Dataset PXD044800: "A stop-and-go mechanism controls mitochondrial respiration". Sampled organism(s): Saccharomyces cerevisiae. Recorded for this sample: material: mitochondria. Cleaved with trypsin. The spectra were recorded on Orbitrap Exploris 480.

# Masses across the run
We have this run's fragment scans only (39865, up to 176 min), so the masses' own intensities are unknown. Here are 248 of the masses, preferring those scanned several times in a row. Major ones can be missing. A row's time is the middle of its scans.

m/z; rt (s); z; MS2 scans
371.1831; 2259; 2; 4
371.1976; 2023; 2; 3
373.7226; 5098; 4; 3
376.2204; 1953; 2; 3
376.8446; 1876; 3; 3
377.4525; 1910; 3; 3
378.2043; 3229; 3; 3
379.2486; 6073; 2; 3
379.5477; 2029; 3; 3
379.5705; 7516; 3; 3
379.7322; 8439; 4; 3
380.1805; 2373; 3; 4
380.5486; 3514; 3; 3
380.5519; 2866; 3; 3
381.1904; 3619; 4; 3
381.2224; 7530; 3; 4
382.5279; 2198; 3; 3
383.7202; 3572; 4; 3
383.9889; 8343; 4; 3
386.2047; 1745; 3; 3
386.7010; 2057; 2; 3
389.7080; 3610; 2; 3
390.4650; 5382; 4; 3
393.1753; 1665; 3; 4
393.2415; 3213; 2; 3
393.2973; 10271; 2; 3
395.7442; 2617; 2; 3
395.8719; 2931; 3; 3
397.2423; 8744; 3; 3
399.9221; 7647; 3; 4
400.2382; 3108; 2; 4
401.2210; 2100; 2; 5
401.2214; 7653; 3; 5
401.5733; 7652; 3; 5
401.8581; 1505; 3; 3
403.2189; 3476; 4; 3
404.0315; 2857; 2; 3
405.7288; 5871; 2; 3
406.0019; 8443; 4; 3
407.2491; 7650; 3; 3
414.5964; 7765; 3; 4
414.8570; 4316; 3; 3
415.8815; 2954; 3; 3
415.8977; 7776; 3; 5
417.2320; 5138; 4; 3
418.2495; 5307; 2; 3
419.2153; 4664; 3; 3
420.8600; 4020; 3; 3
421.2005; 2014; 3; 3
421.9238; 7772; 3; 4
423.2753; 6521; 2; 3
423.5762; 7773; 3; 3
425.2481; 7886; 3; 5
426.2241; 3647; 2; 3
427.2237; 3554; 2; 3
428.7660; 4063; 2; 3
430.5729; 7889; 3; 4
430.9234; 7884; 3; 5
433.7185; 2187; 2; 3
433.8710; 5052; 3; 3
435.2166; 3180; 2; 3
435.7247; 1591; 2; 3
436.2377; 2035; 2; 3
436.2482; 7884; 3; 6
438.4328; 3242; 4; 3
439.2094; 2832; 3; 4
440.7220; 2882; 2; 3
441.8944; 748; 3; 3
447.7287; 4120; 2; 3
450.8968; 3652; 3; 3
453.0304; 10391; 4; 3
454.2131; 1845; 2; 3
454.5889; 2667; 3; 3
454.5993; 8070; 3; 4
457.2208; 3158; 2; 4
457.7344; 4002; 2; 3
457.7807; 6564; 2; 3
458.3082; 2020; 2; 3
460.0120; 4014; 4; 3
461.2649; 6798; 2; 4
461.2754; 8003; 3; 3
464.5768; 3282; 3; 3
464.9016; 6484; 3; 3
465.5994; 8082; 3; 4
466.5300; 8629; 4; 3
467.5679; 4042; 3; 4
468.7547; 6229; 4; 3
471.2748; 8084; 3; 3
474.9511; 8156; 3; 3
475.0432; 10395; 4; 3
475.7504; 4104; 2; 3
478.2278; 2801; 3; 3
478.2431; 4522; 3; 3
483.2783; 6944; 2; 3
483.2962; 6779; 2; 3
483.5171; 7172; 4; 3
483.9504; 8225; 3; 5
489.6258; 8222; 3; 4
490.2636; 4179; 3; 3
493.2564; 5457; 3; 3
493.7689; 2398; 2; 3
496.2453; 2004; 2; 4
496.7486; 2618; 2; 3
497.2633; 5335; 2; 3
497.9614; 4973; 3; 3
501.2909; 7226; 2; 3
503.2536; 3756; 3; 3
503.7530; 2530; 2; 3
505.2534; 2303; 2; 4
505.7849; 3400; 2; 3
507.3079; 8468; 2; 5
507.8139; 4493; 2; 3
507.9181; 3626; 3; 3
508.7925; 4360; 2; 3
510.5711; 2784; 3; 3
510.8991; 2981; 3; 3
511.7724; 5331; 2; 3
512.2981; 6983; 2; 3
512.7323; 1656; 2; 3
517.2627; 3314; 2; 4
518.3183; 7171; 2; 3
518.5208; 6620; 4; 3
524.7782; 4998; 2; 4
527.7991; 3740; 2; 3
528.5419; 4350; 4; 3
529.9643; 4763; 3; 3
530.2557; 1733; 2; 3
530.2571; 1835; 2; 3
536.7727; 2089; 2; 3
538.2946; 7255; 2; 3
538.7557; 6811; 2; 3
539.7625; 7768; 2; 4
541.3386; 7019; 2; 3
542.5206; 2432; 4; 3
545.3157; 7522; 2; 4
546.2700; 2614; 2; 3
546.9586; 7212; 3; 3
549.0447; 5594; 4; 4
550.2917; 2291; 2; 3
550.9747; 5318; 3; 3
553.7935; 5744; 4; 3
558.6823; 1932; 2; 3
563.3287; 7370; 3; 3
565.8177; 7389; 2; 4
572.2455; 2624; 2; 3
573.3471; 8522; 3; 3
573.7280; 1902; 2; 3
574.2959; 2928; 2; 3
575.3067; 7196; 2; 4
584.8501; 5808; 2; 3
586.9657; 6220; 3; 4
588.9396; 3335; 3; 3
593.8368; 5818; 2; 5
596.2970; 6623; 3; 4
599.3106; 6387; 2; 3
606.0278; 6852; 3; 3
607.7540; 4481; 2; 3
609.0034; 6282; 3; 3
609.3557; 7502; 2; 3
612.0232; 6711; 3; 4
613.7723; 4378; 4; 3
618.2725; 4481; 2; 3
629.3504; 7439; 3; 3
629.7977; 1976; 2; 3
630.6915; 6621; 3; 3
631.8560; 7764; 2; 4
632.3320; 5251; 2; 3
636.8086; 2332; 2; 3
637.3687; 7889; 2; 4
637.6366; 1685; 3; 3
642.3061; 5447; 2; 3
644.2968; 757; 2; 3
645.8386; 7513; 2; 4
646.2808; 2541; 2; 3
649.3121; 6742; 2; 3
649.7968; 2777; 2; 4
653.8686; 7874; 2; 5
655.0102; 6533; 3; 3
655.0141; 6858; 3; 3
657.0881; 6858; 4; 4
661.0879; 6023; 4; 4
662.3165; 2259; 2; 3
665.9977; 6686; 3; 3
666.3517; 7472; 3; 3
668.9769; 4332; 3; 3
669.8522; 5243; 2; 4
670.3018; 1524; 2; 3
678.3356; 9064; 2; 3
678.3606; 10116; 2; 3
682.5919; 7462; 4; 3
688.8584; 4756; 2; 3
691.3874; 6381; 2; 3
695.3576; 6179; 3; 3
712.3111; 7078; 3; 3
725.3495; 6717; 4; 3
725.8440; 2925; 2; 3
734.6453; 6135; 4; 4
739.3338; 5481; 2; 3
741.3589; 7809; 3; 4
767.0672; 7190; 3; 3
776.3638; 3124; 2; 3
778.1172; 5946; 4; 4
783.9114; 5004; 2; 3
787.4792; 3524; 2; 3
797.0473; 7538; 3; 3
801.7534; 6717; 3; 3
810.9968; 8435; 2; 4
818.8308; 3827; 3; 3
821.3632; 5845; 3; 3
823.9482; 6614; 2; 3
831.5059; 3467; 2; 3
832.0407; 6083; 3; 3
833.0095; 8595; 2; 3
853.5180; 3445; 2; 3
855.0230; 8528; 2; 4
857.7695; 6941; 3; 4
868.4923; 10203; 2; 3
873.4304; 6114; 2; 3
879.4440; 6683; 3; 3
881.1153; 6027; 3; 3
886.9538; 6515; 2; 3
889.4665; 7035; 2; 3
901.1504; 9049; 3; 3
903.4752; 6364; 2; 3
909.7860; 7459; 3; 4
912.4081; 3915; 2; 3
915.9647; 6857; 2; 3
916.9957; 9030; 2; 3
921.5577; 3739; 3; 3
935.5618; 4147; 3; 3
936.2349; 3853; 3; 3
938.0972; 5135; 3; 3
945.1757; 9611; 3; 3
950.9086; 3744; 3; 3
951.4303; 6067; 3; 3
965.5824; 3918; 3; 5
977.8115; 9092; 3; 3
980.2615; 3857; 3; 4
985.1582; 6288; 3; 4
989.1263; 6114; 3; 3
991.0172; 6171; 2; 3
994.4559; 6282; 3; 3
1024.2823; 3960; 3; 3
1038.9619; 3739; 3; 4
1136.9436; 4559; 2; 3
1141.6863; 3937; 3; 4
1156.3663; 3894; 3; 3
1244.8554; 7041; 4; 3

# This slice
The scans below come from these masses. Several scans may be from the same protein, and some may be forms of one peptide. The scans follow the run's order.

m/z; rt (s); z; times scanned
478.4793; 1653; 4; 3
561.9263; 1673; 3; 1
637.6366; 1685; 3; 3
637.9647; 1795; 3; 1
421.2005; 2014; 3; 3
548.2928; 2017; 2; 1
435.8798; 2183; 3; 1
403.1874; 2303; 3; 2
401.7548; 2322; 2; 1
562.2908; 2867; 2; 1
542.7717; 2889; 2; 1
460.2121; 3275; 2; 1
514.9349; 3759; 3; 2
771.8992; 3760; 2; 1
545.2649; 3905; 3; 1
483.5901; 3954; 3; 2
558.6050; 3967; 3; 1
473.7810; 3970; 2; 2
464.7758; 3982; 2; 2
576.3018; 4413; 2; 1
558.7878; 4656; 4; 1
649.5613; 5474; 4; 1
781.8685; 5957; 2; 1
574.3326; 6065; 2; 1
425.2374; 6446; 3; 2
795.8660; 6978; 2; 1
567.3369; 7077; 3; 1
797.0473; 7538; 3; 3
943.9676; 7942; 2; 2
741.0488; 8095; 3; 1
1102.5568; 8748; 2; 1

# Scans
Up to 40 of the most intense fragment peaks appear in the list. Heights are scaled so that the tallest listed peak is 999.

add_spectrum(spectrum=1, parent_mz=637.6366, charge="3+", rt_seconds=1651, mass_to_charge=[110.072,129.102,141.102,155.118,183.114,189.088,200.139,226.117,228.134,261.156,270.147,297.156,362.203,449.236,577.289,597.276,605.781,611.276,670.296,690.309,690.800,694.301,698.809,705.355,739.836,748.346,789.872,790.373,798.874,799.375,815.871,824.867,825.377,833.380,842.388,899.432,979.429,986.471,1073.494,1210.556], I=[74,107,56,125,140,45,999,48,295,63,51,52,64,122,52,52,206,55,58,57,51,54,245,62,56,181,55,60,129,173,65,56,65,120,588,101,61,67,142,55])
Potential peptides: {"NLSTVGEHSSGHQQSTNK": "confident"}
Labelled peaks: 110.07 immonium H, 129.10 y1-H2O, 189.09 int ST, 200.14 a2, 228.13 b2, 261.16 y2, 297.16 b3-H2O, 362.20 y3, 449.24 y4, 577.29 y5, 597.28 y11-NH3^2, 605.78 y11^2, 670.30 y12^2, 690.31 y13-NH3^2, 698.81 y13^2, 705.36 y6, 739.84 y14-NH3^2, 748.35 y14^2, 789.87 y15-H2O^2, 790.37 y15-H2O^2 M+1, 798.87 y15^2, 799.38 y15^2 M+1, 825.38 y7-NH3, 833.38 y16-H2O^2, 842.39 y16^2, 899.43 y8, 986.47 y9, 1073.49 y10, 1210.56 y11

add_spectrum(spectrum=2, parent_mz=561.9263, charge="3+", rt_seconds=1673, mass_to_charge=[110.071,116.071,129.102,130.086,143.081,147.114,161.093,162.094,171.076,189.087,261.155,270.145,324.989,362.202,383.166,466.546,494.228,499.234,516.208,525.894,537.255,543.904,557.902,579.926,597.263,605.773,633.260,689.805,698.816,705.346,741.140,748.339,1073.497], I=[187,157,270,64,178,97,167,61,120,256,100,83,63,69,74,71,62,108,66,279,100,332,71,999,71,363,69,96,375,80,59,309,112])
Compared with scan 1, this peptide measures about 227.13 Da lighter. The peaks in common include scan 1's y2, y3, y6, y10, y11^2, y13^2 and y14^2.
Potential peptides: {"STVGEHSSGHQQSTNK": "confident"}
Labelled peaks: 110.07 immonium H, 129.10 y1-H2O, 130.09 y1-NH3, 147.11 y1, 161.09 a2, 171.08 b2-H2O, 189.09 b2, 261.16 y2, 270.15 b3-H2O, 362.20 y3, 499.23 y14^3, 537.26 y10^2, 597.26 y11-NH3^2, 605.77 y11^2, 689.81 y13-H2O^2, 698.82 y13^2, 705.35 y6, 748.34 y14^2, 1073.50 y10

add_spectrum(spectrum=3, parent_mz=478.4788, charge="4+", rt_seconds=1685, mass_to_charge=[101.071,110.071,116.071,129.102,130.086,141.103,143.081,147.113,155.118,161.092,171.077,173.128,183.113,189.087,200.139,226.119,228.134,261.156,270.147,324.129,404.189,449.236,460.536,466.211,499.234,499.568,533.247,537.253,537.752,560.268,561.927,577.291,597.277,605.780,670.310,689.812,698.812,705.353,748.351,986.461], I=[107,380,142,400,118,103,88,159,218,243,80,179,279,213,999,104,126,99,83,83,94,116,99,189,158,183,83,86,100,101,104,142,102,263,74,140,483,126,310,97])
The same neutral mass as scan 1, at another charge. Recurring here: that scan's y4, y5, y6, y9, y11^2, y12^2, y13^2 and y14^2.
Potential peptides: {"NLSTVGEHSSGHQQSTNK": "confident"}
Labelled peaks: 101.07 immonium Q, 110.07 immonium H, 129.10 y1-H2O, 130.09 y1-NH3, 147.11 y1, 161.09 int ST-CO, 171.08 int ST-H2O, 189.09 int ST, 200.14 a2, 228.13 b2, 261.16 y2, 324.13 int GEH, 404.19 y11^3, 449.24 y4, 466.21 y13^3, 499.23 y14^3, 499.57 y14^3 M+1, 537.25 y10^2, 537.75 y10^2 M+1, 560.27 y5-NH3, 561.93 y16^3, 577.29 y5, 605.78 y11^2, 670.31 y12^2, 689.81 y13-H2O^2, 698.81 y13^2, 705.35 y6, 748.35 y14^2, 986.46 y9

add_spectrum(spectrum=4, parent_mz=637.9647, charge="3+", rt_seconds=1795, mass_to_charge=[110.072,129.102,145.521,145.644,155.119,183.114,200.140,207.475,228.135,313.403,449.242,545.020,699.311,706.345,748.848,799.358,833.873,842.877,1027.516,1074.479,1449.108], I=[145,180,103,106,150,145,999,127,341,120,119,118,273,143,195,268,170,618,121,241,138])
Potential peptides: {"NLSTVGEHSSGHQ[+0.9840]QSTNK": "tentative", "NLSTVGEHSSGHQQ[+0.9840]STNK": "tentative", "NLSTVGEHSSGHQQSTN[+0.9840]K": "doubtful"}
Positional isomers that this scan does not fully resolve.
Labelled peaks, assuming the first: 110.07 immonium H, 129.10 y1-H2O, 200.14 a2, 228.14 b2, 449.24 y4, 699.31 y13^2, 706.35 y6, 748.85 y14^2, 799.36 y15^2, 833.87 y16-H2O^2, 842.88 y16^2, 1074.48 y10

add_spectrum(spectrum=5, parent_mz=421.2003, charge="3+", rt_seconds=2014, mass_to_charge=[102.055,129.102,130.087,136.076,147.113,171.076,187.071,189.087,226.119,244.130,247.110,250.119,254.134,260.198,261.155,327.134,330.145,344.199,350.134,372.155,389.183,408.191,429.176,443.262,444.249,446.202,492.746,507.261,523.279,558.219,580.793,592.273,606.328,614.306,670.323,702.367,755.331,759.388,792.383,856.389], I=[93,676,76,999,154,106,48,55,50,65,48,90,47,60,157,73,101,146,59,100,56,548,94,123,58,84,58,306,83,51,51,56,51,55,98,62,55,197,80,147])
Potential peptides: {"NYKGEYVM[+15.9949]NK": "confident"}
Labelled peaks: 102.06 immonium E, 129.10 y1-H2O, 130.09 y1-NH3, 136.08 immonium Y, 147.11 y1, 187.07 int GE, 244.13 y2-NH3, 247.11 int VM[+15.9949], 250.12 a2, 254.13 y4^2, 261.16 y2, 350.13 int GEY, 389.18 b3-NH3, 408.19 y3, 443.26 y4-CH4SO, 446.20 b4-NH3, 492.75 y8^2, 507.26 y4, 592.27 b5, 606.33 y5-CH4SO, 670.32 y5, 755.33 b6, 856.39 y7

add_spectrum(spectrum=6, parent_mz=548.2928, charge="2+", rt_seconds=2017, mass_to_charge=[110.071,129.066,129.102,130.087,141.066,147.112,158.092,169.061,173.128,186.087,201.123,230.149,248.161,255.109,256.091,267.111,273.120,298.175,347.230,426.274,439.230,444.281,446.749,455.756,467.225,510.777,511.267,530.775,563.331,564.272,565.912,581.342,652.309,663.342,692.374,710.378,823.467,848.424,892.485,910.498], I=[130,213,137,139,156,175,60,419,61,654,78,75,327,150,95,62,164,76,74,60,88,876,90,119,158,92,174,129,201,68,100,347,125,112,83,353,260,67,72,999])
Potential peptides: {"GQSLEHPVTK": "confident"}
Labelled peaks: 110.07 immonium H, 129.10 y1-H2O, 130.09 y1-NH3, 147.11 y1, 158.09 a2, 169.06 b2-NH3, 173.13 int SL-CO, 186.09 b2, 201.12 int SL, 230.15 y2-H2O, 248.16 y2, 255.11 b3-H2O, 256.09 b3-NH3, 267.11 int EH, 273.12 b3, 298.18 int PVT, 347.23 y3, 426.27 y4-H2O, 444.28 y4, 446.75 y8-H2O^2, 455.76 y8^2, 467.23 int SLEH, 510.78 y9-H2O^2, 511.27 y9-NH3^2, 563.33 y5-H2O, 581.34 y5, 652.31 b6, 692.37 y6-H2O, 710.38 y6, 823.47 y7, 848.42 b8, 892.49 y8-H2O, 910.50 y8

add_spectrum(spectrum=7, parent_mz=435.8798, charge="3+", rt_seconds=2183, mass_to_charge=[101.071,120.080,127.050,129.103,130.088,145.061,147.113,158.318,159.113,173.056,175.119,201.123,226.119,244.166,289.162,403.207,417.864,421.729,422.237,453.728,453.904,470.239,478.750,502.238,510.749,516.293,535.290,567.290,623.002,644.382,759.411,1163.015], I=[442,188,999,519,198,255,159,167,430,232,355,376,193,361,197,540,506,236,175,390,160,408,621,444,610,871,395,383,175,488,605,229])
Potential peptides: {"GDLNM[+15.9949]DKINNR": "confident"}
Labelled peaks: 145.06 a2, 173.06 b2, 175.12 y1, 289.16 y2, 403.21 y3, 421.73 y7-CH4SO^2, 453.73 y7^2, 478.75 y8-CH4SO^2, 502.24 y8-NH3^2, 510.75 y8^2, 516.29 y4, 535.29 y9-CH4SO^2, 567.29 y9^2, 644.38 y5, 759.41 y6

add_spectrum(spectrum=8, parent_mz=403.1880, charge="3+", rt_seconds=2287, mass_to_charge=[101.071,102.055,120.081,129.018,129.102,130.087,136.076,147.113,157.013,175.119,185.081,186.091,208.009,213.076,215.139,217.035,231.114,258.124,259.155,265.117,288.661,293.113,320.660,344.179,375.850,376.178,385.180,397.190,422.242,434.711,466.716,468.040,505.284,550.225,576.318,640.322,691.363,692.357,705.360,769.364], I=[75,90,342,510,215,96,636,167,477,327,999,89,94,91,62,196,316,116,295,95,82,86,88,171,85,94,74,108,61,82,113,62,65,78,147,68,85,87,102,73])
Potential peptides: {"QFYEAM[+15.9949]M[+15.9949]KK": "confident"}
Labelled peaks: 101.07 a1, 102.06 immonium E, 120.08 immonium F, 129.10 y1-H2O, 130.09 y1-NH3, 136.08 immonium Y, 147.11 y1, 258.12 b2-H2O, 288.66 y5-CH4SO^2, 320.66 y5^2, 376.18 y6-H2O^2, 385.18 y6^2, 397.19 parent-H2O^3, 422.24 y3, 466.72 y7^2, 505.28 y4-CH4SO, 550.23 b4-H2O, 576.32 y5-CH4SO, 640.32 y5, 705.36 y6-CH4SO, 769.36 y6

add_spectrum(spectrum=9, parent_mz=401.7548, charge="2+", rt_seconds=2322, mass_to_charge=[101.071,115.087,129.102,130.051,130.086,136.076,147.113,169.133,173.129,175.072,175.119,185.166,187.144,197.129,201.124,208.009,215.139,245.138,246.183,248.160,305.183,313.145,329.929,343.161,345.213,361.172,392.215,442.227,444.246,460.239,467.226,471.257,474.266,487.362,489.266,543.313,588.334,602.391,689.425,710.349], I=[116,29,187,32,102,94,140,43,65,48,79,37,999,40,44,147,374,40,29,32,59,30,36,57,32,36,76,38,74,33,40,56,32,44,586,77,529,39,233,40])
Potential peptides: {"LSDKLVK": "confident"}
Labelled peaks: 129.10 y1-H2O, 130.09 y1-NH3, 147.11 y1, 173.13 a2, 201.12 b2, 246.18 y2, 345.21 y6^2, 444.25 b4, 487.36 y4, 602.39 y5, 689.43 y6

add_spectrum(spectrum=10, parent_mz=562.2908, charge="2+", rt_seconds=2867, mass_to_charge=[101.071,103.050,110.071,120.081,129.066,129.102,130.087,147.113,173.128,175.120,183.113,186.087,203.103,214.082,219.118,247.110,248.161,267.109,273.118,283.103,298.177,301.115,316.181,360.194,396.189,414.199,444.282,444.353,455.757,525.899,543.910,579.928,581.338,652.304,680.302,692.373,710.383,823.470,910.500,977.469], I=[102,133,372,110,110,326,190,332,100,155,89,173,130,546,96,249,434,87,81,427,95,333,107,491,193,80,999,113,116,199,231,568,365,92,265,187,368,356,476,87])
Against scan 6, the neutral mass is about 28.00 Da heavier. Shared peaks include that scan's y1, y2, y4, y5, y6, y7, y8 and y8^2. Shifted by that mass: that scan's b2 to 214.08, b3 to 301.12, b6 to 680.30.
Potential peptides: {"[+27.9949]-GQSLEHPVTK": "fairly confident"}
Labelled peaks: 101.07 immonium Q, 110.07 immonium H, 129.10 y1-H2O, 130.09 y1-NH3, 147.11 y1, 186.09 a2, 214.08 b2, 248.16 y2, 267.11 int EH, 273.12 a3, 283.10 b3-H2O, 298.18 int PVT, 301.12 b3, 396.19 b4-H2O, 414.20 b4, 444.28 y4, 455.76 y8^2, 581.34 y5, 652.30 a6, 680.30 b6, 692.37 y6-H2O, 710.38 y6, 823.47 y7, 910.50 y8, 977.47 b9

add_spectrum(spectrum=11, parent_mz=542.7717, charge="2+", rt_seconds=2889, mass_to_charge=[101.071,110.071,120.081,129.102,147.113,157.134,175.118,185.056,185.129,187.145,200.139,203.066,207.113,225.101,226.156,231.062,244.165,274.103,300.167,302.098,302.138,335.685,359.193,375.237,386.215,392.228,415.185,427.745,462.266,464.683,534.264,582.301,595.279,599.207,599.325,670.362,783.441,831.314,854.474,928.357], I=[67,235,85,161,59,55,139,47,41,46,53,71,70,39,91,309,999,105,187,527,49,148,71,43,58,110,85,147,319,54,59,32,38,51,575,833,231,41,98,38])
Potential peptides: {"DDALAHSSIR": "confident"}
Labelled peaks: 110.07 immonium H, 157.13 int AL-CO, 175.12 y1, 185.13 int AL, 203.07 a2, 231.06 b2, 274.10 a3, 300.17 y5^2, 302.10 b3, 335.69 y6^2, 375.24 y3, 392.23 y7^2, 415.19 b4, 427.75 y8^2, 462.27 y4, 534.26 parent-NH3^2, 582.30 y5-NH3, 599.33 y5, 670.36 y6, 783.44 y7, 854.47 y8

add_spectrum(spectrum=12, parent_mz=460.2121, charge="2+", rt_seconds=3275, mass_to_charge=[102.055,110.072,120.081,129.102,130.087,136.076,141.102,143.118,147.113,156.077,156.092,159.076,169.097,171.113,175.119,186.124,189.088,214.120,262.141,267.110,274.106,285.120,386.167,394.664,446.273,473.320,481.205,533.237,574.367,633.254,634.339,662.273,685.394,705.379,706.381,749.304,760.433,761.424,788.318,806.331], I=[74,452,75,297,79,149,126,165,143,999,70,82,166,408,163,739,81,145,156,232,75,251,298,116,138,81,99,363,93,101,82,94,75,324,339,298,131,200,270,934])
Potential peptides: {"IGSEFTEH": "confident"}
Labelled peaks: 102.06 immonium E, 110.07 immonium H, 120.08 immonium F, 143.12 a2, 156.08 y1, 171.11 b2, 267.11 y2-H2O, 274.11 int GSE, 285.12 y2, 386.17 y3, 394.66 y7-H2O^2, 533.24 y4, 662.27 y5, 749.30 y6, 788.32 y7-H2O, 806.33 y7

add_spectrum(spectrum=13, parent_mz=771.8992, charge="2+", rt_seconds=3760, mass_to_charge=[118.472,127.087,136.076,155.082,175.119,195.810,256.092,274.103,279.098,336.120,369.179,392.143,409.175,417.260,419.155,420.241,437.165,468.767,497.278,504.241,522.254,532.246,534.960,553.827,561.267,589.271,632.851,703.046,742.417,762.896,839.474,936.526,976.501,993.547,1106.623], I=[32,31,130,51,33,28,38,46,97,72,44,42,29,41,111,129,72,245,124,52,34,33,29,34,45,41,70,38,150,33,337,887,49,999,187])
Potential peptides: {"YDGTLGPPPVENKR": "confident"}
Labelled peaks: 127.09 int GP-CO, 136.08 immonium Y, 155.08 int GP, 175.12 y1, 256.09 int DGT-H2O, 274.10 int DGT, 279.10 b2, 336.12 b3, 417.26 y3, 419.16 b4-H2O, 420.24 y7^2, 437.17 b4, 468.77 y8^2, 497.28 y9^2, 532.25 b5-H2O, 632.85 y12^2, 742.42 y6, 762.90 parent-H2O^2, 839.47 y7, 936.53 y8, 993.55 y9, 1106.62 y10

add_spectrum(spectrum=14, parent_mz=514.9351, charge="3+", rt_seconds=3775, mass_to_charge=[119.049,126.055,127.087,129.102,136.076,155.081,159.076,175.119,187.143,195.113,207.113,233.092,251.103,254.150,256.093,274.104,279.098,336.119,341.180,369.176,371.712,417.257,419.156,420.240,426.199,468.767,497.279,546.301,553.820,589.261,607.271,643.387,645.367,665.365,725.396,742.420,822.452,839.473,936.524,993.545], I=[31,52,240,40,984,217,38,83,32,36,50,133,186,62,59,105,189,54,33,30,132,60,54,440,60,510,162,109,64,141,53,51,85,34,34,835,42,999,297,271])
Same neutral mass as scan 13, at another charge and at about the same time. The peaks in common include that scan's y3, y6, y7, y7^2, y8, y8^2, y9 and y9^2.
Potential peptides: {"YDGTLGPPPVENKR": "confident"}
Labelled peaks: 127.09 int GP-CO, 136.08 immonium Y, 155.08 int GP, 159.08 int GT, 175.12 y1, 195.11 int PP, 251.10 a2, 256.09 int DGT-H2O, 274.10 int DGT, 279.10 b2, 336.12 b3, 371.71 y6^2, 417.26 y3, 419.16 b4-H2O, 420.24 y7^2, 468.77 y8^2, 497.28 y9^2, 546.30 y4, 553.82 y10^2, 589.26 b6-H2O, 607.27 b6, 645.37 y5, 665.37 int PPVENK, 725.40 y6-NH3, 742.42 y6, 822.45 y7-NH3, 839.47 y7, 936.52 y8, 993.55 y9

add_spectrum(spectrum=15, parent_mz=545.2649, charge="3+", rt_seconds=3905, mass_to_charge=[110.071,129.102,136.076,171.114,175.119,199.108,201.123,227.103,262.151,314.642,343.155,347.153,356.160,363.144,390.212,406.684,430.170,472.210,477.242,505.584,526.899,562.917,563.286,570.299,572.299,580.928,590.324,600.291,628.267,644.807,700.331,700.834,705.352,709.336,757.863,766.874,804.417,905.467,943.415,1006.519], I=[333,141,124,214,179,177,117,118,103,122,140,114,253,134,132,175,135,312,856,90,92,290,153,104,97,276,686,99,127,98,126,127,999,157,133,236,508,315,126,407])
Potential peptides: {"TPEYHTTVDLSQSR": "confident"}
Labelled peaks: 110.07 immonium H, 136.08 immonium Y, 171.11 a2, 175.12 y1, 199.11 b2, 201.12 int TV, 227.10 int PE, 262.15 y2, 314.64 b5^2, 356.16 b6-H2O^2, 390.21 y3, 406.68 b7-H2O^2, 430.17 int EYH, 477.24 y4, 563.29 y10-H2O^2, 572.30 y10^2, 590.32 y5, 628.27 b5, 644.81 y11-H2O^2, 705.35 y6, 709.34 y12-H2O^2, 757.86 y13-H2O^2, 766.87 y13^2, 804.42 y7, 905.47 y8, 1006.52 y9

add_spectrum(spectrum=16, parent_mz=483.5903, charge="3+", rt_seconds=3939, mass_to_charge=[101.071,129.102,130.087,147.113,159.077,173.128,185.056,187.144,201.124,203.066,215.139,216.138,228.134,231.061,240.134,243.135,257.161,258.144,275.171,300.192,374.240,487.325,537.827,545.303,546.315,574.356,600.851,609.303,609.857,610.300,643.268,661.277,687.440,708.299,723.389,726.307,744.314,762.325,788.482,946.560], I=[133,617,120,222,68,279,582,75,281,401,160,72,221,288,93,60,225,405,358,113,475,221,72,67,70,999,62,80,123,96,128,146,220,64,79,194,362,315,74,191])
Potential peptides: {"DDGSKGTTLSLVQK": "confident"}
Labelled peaks: 101.07 immonium Q, 129.10 y1-H2O, 130.09 y1-NH3, 147.11 y1, 159.08 int GT, 173.13 int LS-CO, 187.14 int TL-CO, 201.12 int LS, 203.07 a2, 215.14 int TL, 228.13 int VQ, 231.06 b2, 257.16 y2-H2O, 258.14 y2-NH3, 275.17 y2, 300.19 int SLV, 374.24 y3, 487.33 y4, 537.83 y10^2, 574.36 y5, 600.85 y12-H2O^2, 609.86 y12^2, 643.27 b7-H2O, 661.28 b7, 687.44 y6, 744.31 b8-H2O, 762.33 b8, 788.48 y7, 946.56 y9

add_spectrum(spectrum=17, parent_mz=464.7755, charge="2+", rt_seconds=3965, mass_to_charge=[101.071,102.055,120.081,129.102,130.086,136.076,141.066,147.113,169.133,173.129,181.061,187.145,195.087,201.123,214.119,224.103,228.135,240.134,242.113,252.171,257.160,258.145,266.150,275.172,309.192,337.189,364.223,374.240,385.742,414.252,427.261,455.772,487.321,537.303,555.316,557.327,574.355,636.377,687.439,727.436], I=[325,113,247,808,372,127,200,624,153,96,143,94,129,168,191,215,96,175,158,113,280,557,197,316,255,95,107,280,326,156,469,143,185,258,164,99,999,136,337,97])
Against scan 16, this peptide measures about 520.21 Da lighter. Shared peaks include that scan's y1, y2, y3, y4, y5 and y6. Shifted by that mass: that scan's b7 to 141.07 (b2 here), b8 to 242.11 (b3 here).
Potential peptides: {"GT[-18.0106]TLSLVQK": "tentative", "GTT[-18.0106]LSLVQK": "doubtful"}
Positional isomers that this scan does not fully resolve.
Labelled peaks, assuming the first: 101.07 immonium Q, 129.10 y1-H2O, 130.09 y1-NH3, 141.07 b2, 147.11 y1, 173.13 int LS-CO, 201.12 int LS, 214.12 a3, 224.10 b3-H2O, 228.14 int VQ, 242.11 b3, 257.16 y2-H2O, 258.15 y2-NH3, 275.17 y2, 337.19 b4-H2O, 374.24 y3, 385.74 y7-H2O^2, 427.26 y8-H2O^2, 455.77 parent-H2O^2, 487.32 y4, 537.30 b6-H2O, 555.32 b6, 557.33 y5-NH3, 574.36 y5, 636.38 b7-H2O, 687.44 y6

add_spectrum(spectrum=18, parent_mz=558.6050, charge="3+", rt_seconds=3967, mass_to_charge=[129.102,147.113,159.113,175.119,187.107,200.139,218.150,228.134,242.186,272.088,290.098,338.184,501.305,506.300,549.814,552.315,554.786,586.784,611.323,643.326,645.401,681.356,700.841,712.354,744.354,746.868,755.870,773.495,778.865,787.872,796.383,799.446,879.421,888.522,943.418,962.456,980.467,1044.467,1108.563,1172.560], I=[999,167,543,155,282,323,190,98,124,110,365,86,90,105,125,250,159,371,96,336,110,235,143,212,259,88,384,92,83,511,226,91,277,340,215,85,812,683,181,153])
Potential peptides: {"VSSDLKTM[+15.9949]DETLYR": "confident"}
Labelled peaks: 159.11 a2, 175.12 y1, 187.11 b2, 242.19 int LK, 272.09 int SSD-H2O, 290.10 int SSD, 338.18 y2, 552.32 y4, 554.79 y9-CH4SO^2, 586.78 y9^2, 611.32 y10-CH4SO^2, 643.33 y10^2, 681.36 y5, 700.84 y11^2, 712.35 y12-CH4SO^2, 744.35 y12^2, 755.87 y13-CH4SO^2, 778.87 y13-H2O^2, 787.87 y13^2, 796.38 y6, 879.42 y7-CH4SO, 943.42 y7, 980.47 y8-CH4SO, 1044.47 y8, 1108.56 y9-CH4SO, 1172.56 y9

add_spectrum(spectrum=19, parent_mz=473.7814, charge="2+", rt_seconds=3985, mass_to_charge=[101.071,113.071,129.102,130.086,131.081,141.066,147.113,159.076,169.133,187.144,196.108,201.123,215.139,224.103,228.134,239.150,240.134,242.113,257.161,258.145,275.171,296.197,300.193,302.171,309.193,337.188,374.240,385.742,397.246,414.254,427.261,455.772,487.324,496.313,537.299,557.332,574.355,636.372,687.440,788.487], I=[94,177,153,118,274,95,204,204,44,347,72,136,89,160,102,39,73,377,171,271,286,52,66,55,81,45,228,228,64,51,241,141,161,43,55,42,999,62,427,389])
Compared with scan 16, this peptide measures about 502.20 Da lighter. The peaks in common include scan 16's y1, y2, y3, y4, y5, y6 and y7. Moved by the same mass: that scan's b7 to 159.08 (b2 here).
Potential peptides: {"GTTLSLVQK": "confident"}
Labelled peaks: 101.07 immonium Q, 129.10 y1-H2O, 130.09 y1-NH3, 131.08 a2, 141.07 b2-H2O, 147.11 y1, 159.08 b2, 187.14 int TL-CO, 201.12 int LS, 215.14 int TL, 228.13 int VQ, 242.11 b3-H2O, 257.16 y2-H2O, 258.15 y2-NH3, 275.17 y2, 300.19 int SLV, 302.17 int TLS, 374.24 y3, 385.74 y7-H2O^2, 487.32 y4, 557.33 y5-NH3, 574.36 y5, 687.44 y6, 788.49 y7

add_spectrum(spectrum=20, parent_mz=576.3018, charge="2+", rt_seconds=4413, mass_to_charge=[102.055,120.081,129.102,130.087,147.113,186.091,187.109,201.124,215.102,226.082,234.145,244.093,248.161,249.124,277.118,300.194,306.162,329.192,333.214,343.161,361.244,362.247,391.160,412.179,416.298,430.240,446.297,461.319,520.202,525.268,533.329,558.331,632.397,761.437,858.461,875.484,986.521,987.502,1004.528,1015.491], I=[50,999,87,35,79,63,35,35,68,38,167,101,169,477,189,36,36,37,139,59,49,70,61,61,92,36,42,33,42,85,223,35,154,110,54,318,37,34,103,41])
Potential peptides: {"FENEVSIVSK": "confident"}
Labelled peaks: 102.06 immonium E, 120.08 immonium F, 129.10 y1-H2O, 130.09 y1-NH3, 147.11 y1, 187.11 int VS, 201.12 int SI, 226.08 int EN-H2O, 234.15 y2, 244.09 int EN, 249.12 a2, 277.12 b2, 300.19 int VSI, 333.21 y3, 343.16 int NEV, 391.16 b3, 446.30 y4, 520.20 b4, 533.33 y5, 632.40 y6, 761.44 y7, 858.46 y8-NH3, 875.48 y8, 986.52 y9-H2O, 987.50 y9-NH3, 1004.53 y9

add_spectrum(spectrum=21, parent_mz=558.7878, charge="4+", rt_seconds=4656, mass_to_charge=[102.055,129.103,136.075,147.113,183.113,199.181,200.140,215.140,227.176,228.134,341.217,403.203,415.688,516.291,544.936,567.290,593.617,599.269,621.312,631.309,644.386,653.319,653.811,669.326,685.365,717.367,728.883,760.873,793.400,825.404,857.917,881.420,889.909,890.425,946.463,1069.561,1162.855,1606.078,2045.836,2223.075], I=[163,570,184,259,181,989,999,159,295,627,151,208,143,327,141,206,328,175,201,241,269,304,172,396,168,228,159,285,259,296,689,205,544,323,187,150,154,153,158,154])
Against scan 7, the neutral mass is about 926.50 Da heavier. Recurring here: scan 7's y3, y4, y5 and y9^2.
Potential peptides: {"ILNIEESKGDLNM[+15.9949]DKINNR": "confident"}
Labelled peaks: 102.06 immonium E, 199.18 a2, 200.14 int LN-CO, 227.18 b2, 228.13 int LN, 341.22 b3, 403.20 y3, 516.29 y4, 567.29 y9^2, 593.62 y15^3, 621.31 y11-CH4SO^2, 631.31 y16^3, 644.39 y5, 653.32 y11^2, 669.33 y17^3, 685.37 y12-CH4SO^2, 717.37 y12^2, 728.88 y13-CH4SO^2, 760.87 y13^2, 793.40 y14-CH4SO^2, 825.40 y14^2, 857.92 y15-CH4SO^2, 881.42 y15-NH3^2, 889.91 y15^2, 946.46 y16^2

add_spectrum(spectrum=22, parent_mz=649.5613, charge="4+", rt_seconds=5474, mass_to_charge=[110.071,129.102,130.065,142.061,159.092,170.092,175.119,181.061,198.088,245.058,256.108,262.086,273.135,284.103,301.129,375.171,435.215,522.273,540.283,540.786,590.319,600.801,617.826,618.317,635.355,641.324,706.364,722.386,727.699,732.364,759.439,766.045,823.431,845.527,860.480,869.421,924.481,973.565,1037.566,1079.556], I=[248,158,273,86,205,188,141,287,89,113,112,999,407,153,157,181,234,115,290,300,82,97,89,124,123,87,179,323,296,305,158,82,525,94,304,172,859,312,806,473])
Potential peptides: {"NWDPNSDDM[+15.9949]KVVVPLHNSINER": "fairly confident"}
Labelled peaks: 110.07 immonium H, 159.09 immonium W, 175.12 y1, 273.14 a2, 284.10 b2-NH3, 301.13 b2, 435.22 y7^2, 540.28 y9^2, 540.79 y9^2 M+1, 618.32 y5, 732.36 y6, 869.42 y7, 1079.56 y9
Likely also present: NM[+15.9949]LTTSLM[+15.9949]SIR (2+, m/z 649.83): 262.09 b2, 375.17 b3, 522.27 y4, 635.36 y5, 722.39 y6, 823.43 y7, 924.48 y8, 1037.57 y9

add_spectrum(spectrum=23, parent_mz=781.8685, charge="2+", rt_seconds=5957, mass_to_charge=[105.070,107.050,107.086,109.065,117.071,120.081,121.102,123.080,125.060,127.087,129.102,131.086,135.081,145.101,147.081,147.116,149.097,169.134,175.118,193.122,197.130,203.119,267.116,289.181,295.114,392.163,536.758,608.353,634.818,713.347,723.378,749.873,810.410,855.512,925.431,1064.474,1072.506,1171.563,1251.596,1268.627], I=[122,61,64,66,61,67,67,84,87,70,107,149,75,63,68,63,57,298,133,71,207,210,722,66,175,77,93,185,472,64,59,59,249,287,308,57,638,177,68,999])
Potential peptides: {"M[+15.9949]FPVFDSDASFKR": "confident"}
Labelled peaks: 120.08 immonium F, 169.13 int PV-CO, 175.12 y1, 197.13 int PV, 267.12 a2, 295.11 b2, 392.16 b3, 536.76 y9^2, 608.35 y5, 634.82 y11^2, 723.38 y6, 749.87 parent-CH4SO^2, 810.41 y7, 925.43 y8, 1072.51 y9, 1171.56 y10, 1251.60 y11-NH3, 1268.63 y11

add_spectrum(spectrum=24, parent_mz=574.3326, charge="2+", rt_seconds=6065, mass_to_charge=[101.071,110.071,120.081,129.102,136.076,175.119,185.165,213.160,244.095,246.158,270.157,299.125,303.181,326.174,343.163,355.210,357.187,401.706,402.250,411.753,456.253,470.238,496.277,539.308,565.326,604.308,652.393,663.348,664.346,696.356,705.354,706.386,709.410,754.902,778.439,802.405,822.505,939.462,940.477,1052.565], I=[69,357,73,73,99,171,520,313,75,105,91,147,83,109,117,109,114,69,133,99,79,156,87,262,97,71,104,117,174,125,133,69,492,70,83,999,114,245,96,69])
Potential peptides: {"[-17.0265]-QLTLGLHVQR": "confident"}
Labelled peaks: 101.07 immonium Q, 110.07 immonium H, 175.12 y1, 303.18 y2, 326.17 b3, 355.21 y6^2, 402.25 y3, 411.75 y7^2, 496.28 b5, 539.31 y4, 565.33 parent-H2O^2, 652.39 y5, 709.41 y6, 822.51 y7

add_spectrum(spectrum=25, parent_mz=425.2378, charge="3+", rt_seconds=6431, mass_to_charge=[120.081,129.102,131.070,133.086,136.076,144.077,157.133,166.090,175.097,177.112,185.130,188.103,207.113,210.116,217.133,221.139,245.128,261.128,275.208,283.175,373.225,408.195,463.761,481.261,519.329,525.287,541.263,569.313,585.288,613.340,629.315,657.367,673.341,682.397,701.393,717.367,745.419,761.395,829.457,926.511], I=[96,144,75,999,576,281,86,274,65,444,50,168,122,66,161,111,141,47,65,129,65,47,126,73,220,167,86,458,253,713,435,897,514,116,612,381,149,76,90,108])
Potential peptides: {"IAYPFYPFKK": "confident"}
Labelled peaks: 120.08 immonium F, 129.10 y1-H2O, 136.08 immonium Y, 157.13 a2, 185.13 b2, 275.21 y2, 463.76 y7^2, 519.33 y4, 682.40 y5, 829.46 y6, 926.51 y7

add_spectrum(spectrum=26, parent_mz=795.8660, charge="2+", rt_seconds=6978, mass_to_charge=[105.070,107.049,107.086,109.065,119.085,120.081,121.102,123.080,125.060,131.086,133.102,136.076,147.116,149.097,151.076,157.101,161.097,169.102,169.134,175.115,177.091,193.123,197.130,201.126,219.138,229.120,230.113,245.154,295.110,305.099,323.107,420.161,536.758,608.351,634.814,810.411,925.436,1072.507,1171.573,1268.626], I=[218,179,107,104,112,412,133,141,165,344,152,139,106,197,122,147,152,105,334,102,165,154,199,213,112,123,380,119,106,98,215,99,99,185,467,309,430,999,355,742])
Compared with scan 23, this peptide measures about 27.99 Da heavier. The peaks in common include scan 23's y5, y7, y8, y9, y9^2, y10, y11 and y11^2. Shifted by that mass: scan 23's b2 to 323.11, b3 to 420.16.
Potential peptides: {"[+27.9949]-M[+15.9949]FPVFDSDASFKR": "leaning"}
Labelled peaks: 120.08 immonium F, 169.13 int PV-CO, 197.13 int PV, 295.11 a2, 323.11 b2, 420.16 b3, 536.76 y9^2, 608.35 y5, 634.81 y11^2, 810.41 y7, 925.44 y8, 1072.51 y9, 1171.57 y10, 1268.63 y11

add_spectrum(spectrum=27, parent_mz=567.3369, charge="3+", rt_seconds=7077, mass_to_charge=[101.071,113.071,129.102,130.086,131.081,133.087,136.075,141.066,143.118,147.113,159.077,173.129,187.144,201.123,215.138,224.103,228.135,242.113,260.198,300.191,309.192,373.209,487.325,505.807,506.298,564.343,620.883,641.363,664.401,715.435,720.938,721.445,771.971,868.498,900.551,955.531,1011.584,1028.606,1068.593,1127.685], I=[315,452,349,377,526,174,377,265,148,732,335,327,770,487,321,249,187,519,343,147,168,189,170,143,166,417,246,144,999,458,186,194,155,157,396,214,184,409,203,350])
Relative to scan 19, the neutral mass is about 753.44 Da heavier. The peaks in common include that scan's b2 and y1. Moved by the same mass: that scan's y2 to 1028.61 (y8 here), y3 to 1127.69 (y9 here).
Potential peptides: {"GTTLSLVQK[+57.0215]DINLLK": "fairly confident"}
Labelled peaks: 101.07 immonium Q, 129.10 y1-H2O, 130.09 y1-NH3, 131.08 a2, 141.07 b2-H2O, 147.11 y1, 159.08 b2, 173.13 int LS-CO, 187.14 y3^2, 201.12 int LS, 215.14 int TL, 228.14 int VQ, 242.11 b3-H2O, 260.20 y2, 300.19 int SLV, 373.21 b4, 487.33 y4, 505.81 y8-H2O^2, 506.30 y8-NH3^2, 564.34 y9^2, 620.88 y10^2, 664.40 y11^2, 715.44 y6, 720.94 y12^2, 721.45 y12^2 M+1, 900.55 y7, 1011.58 y8-NH3, 1028.61 y8, 1127.69 y9

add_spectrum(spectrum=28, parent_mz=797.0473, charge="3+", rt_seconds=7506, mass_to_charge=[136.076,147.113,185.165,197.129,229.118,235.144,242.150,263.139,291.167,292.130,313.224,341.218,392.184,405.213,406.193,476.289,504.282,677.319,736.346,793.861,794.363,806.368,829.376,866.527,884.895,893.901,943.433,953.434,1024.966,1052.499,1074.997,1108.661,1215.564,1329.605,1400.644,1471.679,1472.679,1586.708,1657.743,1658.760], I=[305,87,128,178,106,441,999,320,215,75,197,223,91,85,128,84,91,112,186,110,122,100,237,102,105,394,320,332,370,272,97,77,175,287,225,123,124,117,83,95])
Potential peptides: {"GALVYVEADAANYVFERDDGSK": "confident"}
Labelled peaks: 136.08 immonium Y, 147.11 y1, 229.12 int VE, 235.14 int VY-CO, 242.15 b3, 263.14 int VY, 291.17 y3, 313.22 a4, 341.22 b4, 392.18 int YVE, 406.19 y4, 476.29 a5, 504.28 b5, 677.32 y6, 736.35 y13^2, 793.86 y14^2, 794.36 y14^2 M+1, 806.37 y7, 829.38 y15^2, 884.90 y16-H2O^2, 893.90 y16^2, 943.43 y17^2, 953.43 y8, 1024.97 y18^2, 1052.50 y9, 1215.56 y10, 1329.61 y11, 1400.64 y12, 1471.68 y13, 1472.68 y13 M+1, 1586.71 y14, 1657.74 y15

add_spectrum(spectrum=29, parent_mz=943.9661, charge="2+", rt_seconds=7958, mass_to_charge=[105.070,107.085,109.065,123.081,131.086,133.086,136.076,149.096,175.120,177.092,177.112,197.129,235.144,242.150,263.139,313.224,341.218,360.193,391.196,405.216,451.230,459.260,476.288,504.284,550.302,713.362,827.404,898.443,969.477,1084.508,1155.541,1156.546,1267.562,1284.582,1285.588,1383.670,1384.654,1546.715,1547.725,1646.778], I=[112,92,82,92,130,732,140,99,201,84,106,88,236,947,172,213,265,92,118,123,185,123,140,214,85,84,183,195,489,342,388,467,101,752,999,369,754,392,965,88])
Relative to scan 28, this peptide measures about 502.20 Da lighter. The peaks in common include scan 28's b3, b4 and b5. Moved by the same mass: scan 28's y6 to 175.12 (y1 here), y8 to 451.23 (y3 here), y9 to 550.30 (y4 here), y10 to 713.36 (y5 here), y11 to 827.40 (y6 here).
Potential peptides: {"GALVYVEADAANYVFER": "confident"}
Labelled peaks: 136.08 immonium Y, 175.12 y1, 235.14 int VY-CO, 242.15 b3, 263.14 int VY, 313.22 a4, 341.22 b4, 451.23 y3, 476.29 a5, 504.28 b5, 550.30 y4, 713.36 y5, 827.40 y6, 898.44 y7, 969.48 y8, 1084.51 y9, 1155.54 y10, 1156.55 y10 M+1, 1267.56 y11-NH3, 1284.58 y11, 1285.59 y11 M+1, 1383.67 y12, 1546.72 y13

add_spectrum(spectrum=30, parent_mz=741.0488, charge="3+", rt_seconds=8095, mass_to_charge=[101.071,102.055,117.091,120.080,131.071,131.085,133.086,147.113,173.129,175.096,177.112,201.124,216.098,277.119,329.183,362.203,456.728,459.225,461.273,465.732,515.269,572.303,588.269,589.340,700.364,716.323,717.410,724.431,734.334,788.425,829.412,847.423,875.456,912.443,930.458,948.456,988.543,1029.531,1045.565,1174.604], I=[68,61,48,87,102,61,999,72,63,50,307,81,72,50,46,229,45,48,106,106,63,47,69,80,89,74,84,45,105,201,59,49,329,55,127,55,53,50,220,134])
Potential peptides: {"QSIFEEITVEGLSAQQVSQK": "confident"}
Labelled peaks: 101.07 a1, 102.06 immonium E, 120.08 immonium F, 147.11 y1, 173.13 int SI-CO, 201.12 int SI, 216.10 b2, 277.12 int FE, 329.18 b3, 362.20 y3, 459.23 b4-NH3, 461.27 y4, 572.30 y5-NH3, 588.27 b5-NH3, 589.34 y5, 700.36 y6-NH3, 716.32 b6-H2O, 734.33 b6, 788.43 y7, 829.41 b7-H2O, 847.42 b7, 875.46 y8, 930.46 b8-H2O, 948.46 b8, 988.54 y9, 1029.53 b9-H2O, 1045.57 y10, 1174.60 y11

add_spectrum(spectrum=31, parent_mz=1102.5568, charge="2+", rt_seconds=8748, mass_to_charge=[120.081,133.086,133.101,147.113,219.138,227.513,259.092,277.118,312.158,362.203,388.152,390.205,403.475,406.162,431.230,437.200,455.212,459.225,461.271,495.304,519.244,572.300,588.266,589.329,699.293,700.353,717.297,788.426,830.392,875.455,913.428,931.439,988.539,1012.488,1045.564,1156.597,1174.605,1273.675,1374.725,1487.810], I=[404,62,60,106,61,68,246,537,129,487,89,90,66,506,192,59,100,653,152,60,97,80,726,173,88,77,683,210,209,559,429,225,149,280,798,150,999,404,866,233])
Relative to scan 30, the neutral mass is about 17.03 Da lighter. The peaks in common include scan 30's y3, y4, y5, y7, y8, y9, y10 and y11. Moved by the same mass: scan 30's b3 to 312.16, b7 to 830.39, b8 to 931.44.
Potential peptides: {"[-17.0265]-QSIFEEITVEGLSAQQVSQK": "confident"}
Labelled peaks: 120.08 immonium F, 147.11 y1, 259.09 int EE, 277.12 int FE, 312.16 b3, 362.20 y3, 388.15 int FEE-H2O, 390.21 int IFE, 406.16 int FEE, 431.23 a4, 459.23 b4, 461.27 y4, 519.24 int IFEE, 572.30 y5-NH3, 588.27 b5, 589.33 y5, 699.29 b6-H2O, 788.43 y7, 830.39 b7, 875.46 y8, 913.43 b8-H2O, 931.44 b8, 988.54 y9, 1012.49 b9-H2O, 1045.56 y10, 1156.60 y11-H2O, 1174.61 y11, 1273.68 y12, 1374.73 y13, 1487.81 y14

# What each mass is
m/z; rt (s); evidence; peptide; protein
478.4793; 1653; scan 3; NLSTVGEHSSGHQQSTNK; MRPS35
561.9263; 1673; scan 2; STVGEHSSGHQQSTNK; MRPS35
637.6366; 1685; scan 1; NLSTVGEHSSGHQQSTNK; MRPS35
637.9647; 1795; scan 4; NLSTVGEHSSGHQ[+0.9840]QSTNK (site uncertain); MRPS35
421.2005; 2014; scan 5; NYKGEYVM[+15.9949]NK; MRPS35
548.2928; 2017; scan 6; GQSLEHPVTK; MRPS35
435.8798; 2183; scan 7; GDLNM[+15.9949]DKINNR; PAM16
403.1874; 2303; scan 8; QFYEAM[+15.9949]M[+15.9949]KK; CYT2
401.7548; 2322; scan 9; LSDKLVK; NFS1
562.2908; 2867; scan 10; [+27.9949]-GQSLEHPVTK; MRPS35
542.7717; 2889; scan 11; DDALAHSSIR; NFS1
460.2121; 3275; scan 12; IGSEFTEH; RIM1
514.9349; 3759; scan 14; YDGTLGPPPVENKR; MRPS35
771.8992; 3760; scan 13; YDGTLGPPPVENKR; MRPS35
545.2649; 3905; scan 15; TPEYHTTVDLSQSR; CYT2
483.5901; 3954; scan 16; DDGSKGTTLSLVQK; RIM1
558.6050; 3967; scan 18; VSSDLKTM[+15.9949]DETLYR; MRPS35
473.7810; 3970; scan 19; GTTLSLVQK; RIM1
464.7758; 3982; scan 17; GT[-18.0106]TLSLVQK (site uncertain); RIM1
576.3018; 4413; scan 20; FENEVSIVSK; AIM36
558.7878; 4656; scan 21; ILNIEESKGDLNM[+15.9949]DKINNR; PAM16
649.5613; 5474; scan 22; NWDPNSDDM[+15.9949]KVVVPLHNSINER; CYT2
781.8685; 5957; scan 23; M[+15.9949]FPVFDSDASFKR; MRPS35
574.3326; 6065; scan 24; [-17.0265]-QLTLGLHVQR; MRPL31
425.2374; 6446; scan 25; IAYPFYPFKK; MRPS35
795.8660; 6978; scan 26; [+27.9949]-M[+15.9949]FPVFDSDASFKR (uncertain); MRPS35, if the peptide is right
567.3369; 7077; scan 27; GTTLSLVQK[+57.0215]DINLLK; RIM1
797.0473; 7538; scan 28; GALVYVEADAANYVFERDDGSK; RIM1
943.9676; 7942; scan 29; GALVYVEADAANYVFER; RIM1
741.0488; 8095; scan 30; QSIFEEITVEGLSAQQVSQK; MRPS35
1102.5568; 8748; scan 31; [-17.0265]-QSIFEEITVEGLSAQQVSQK; MRPS35

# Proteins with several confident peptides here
- Scans 1, 2, 3, 4, 5, 6, 10, 13, 14, 18, 23, 25, 30 and 31: 9 peptides of Small ribosomal subunit protein mS45 (MRPS35, P53292). These scans cover residues 32-41, 66-75, 95-104, 111-124, 155-174, 201-227 and 273-290 of its 345 residues. Scan 26 may belong here too.
- Scans 7 and 21: 2 peptides of Mitochondrial import inner membrane translocase subunit TIM16 (PAM16, P42949). These scans cover residues 61-79 of its 149 residues.
- Scans 8, 15 and 22: 3 peptides of Holocytochrome-c1 synthase (CYT2, Q00873). These scans cover residues 51-64 and 85-115 of its 224 residues.
- Scans 9 and 11: 2 peptides of Cysteine desulfurase, mitochondrial (NFS1, P25374). These scans cover residues 366-372 and 438-447 of its 497 residues.
- Scans 12, 16, 17, 19, 27, 28 and 29: 6 peptides of Single-stranded DNA-binding protein RIM1, mitochondrial (RIM1, P32445). These scans cover residues 28-35 and 81-117 of its 135 residues.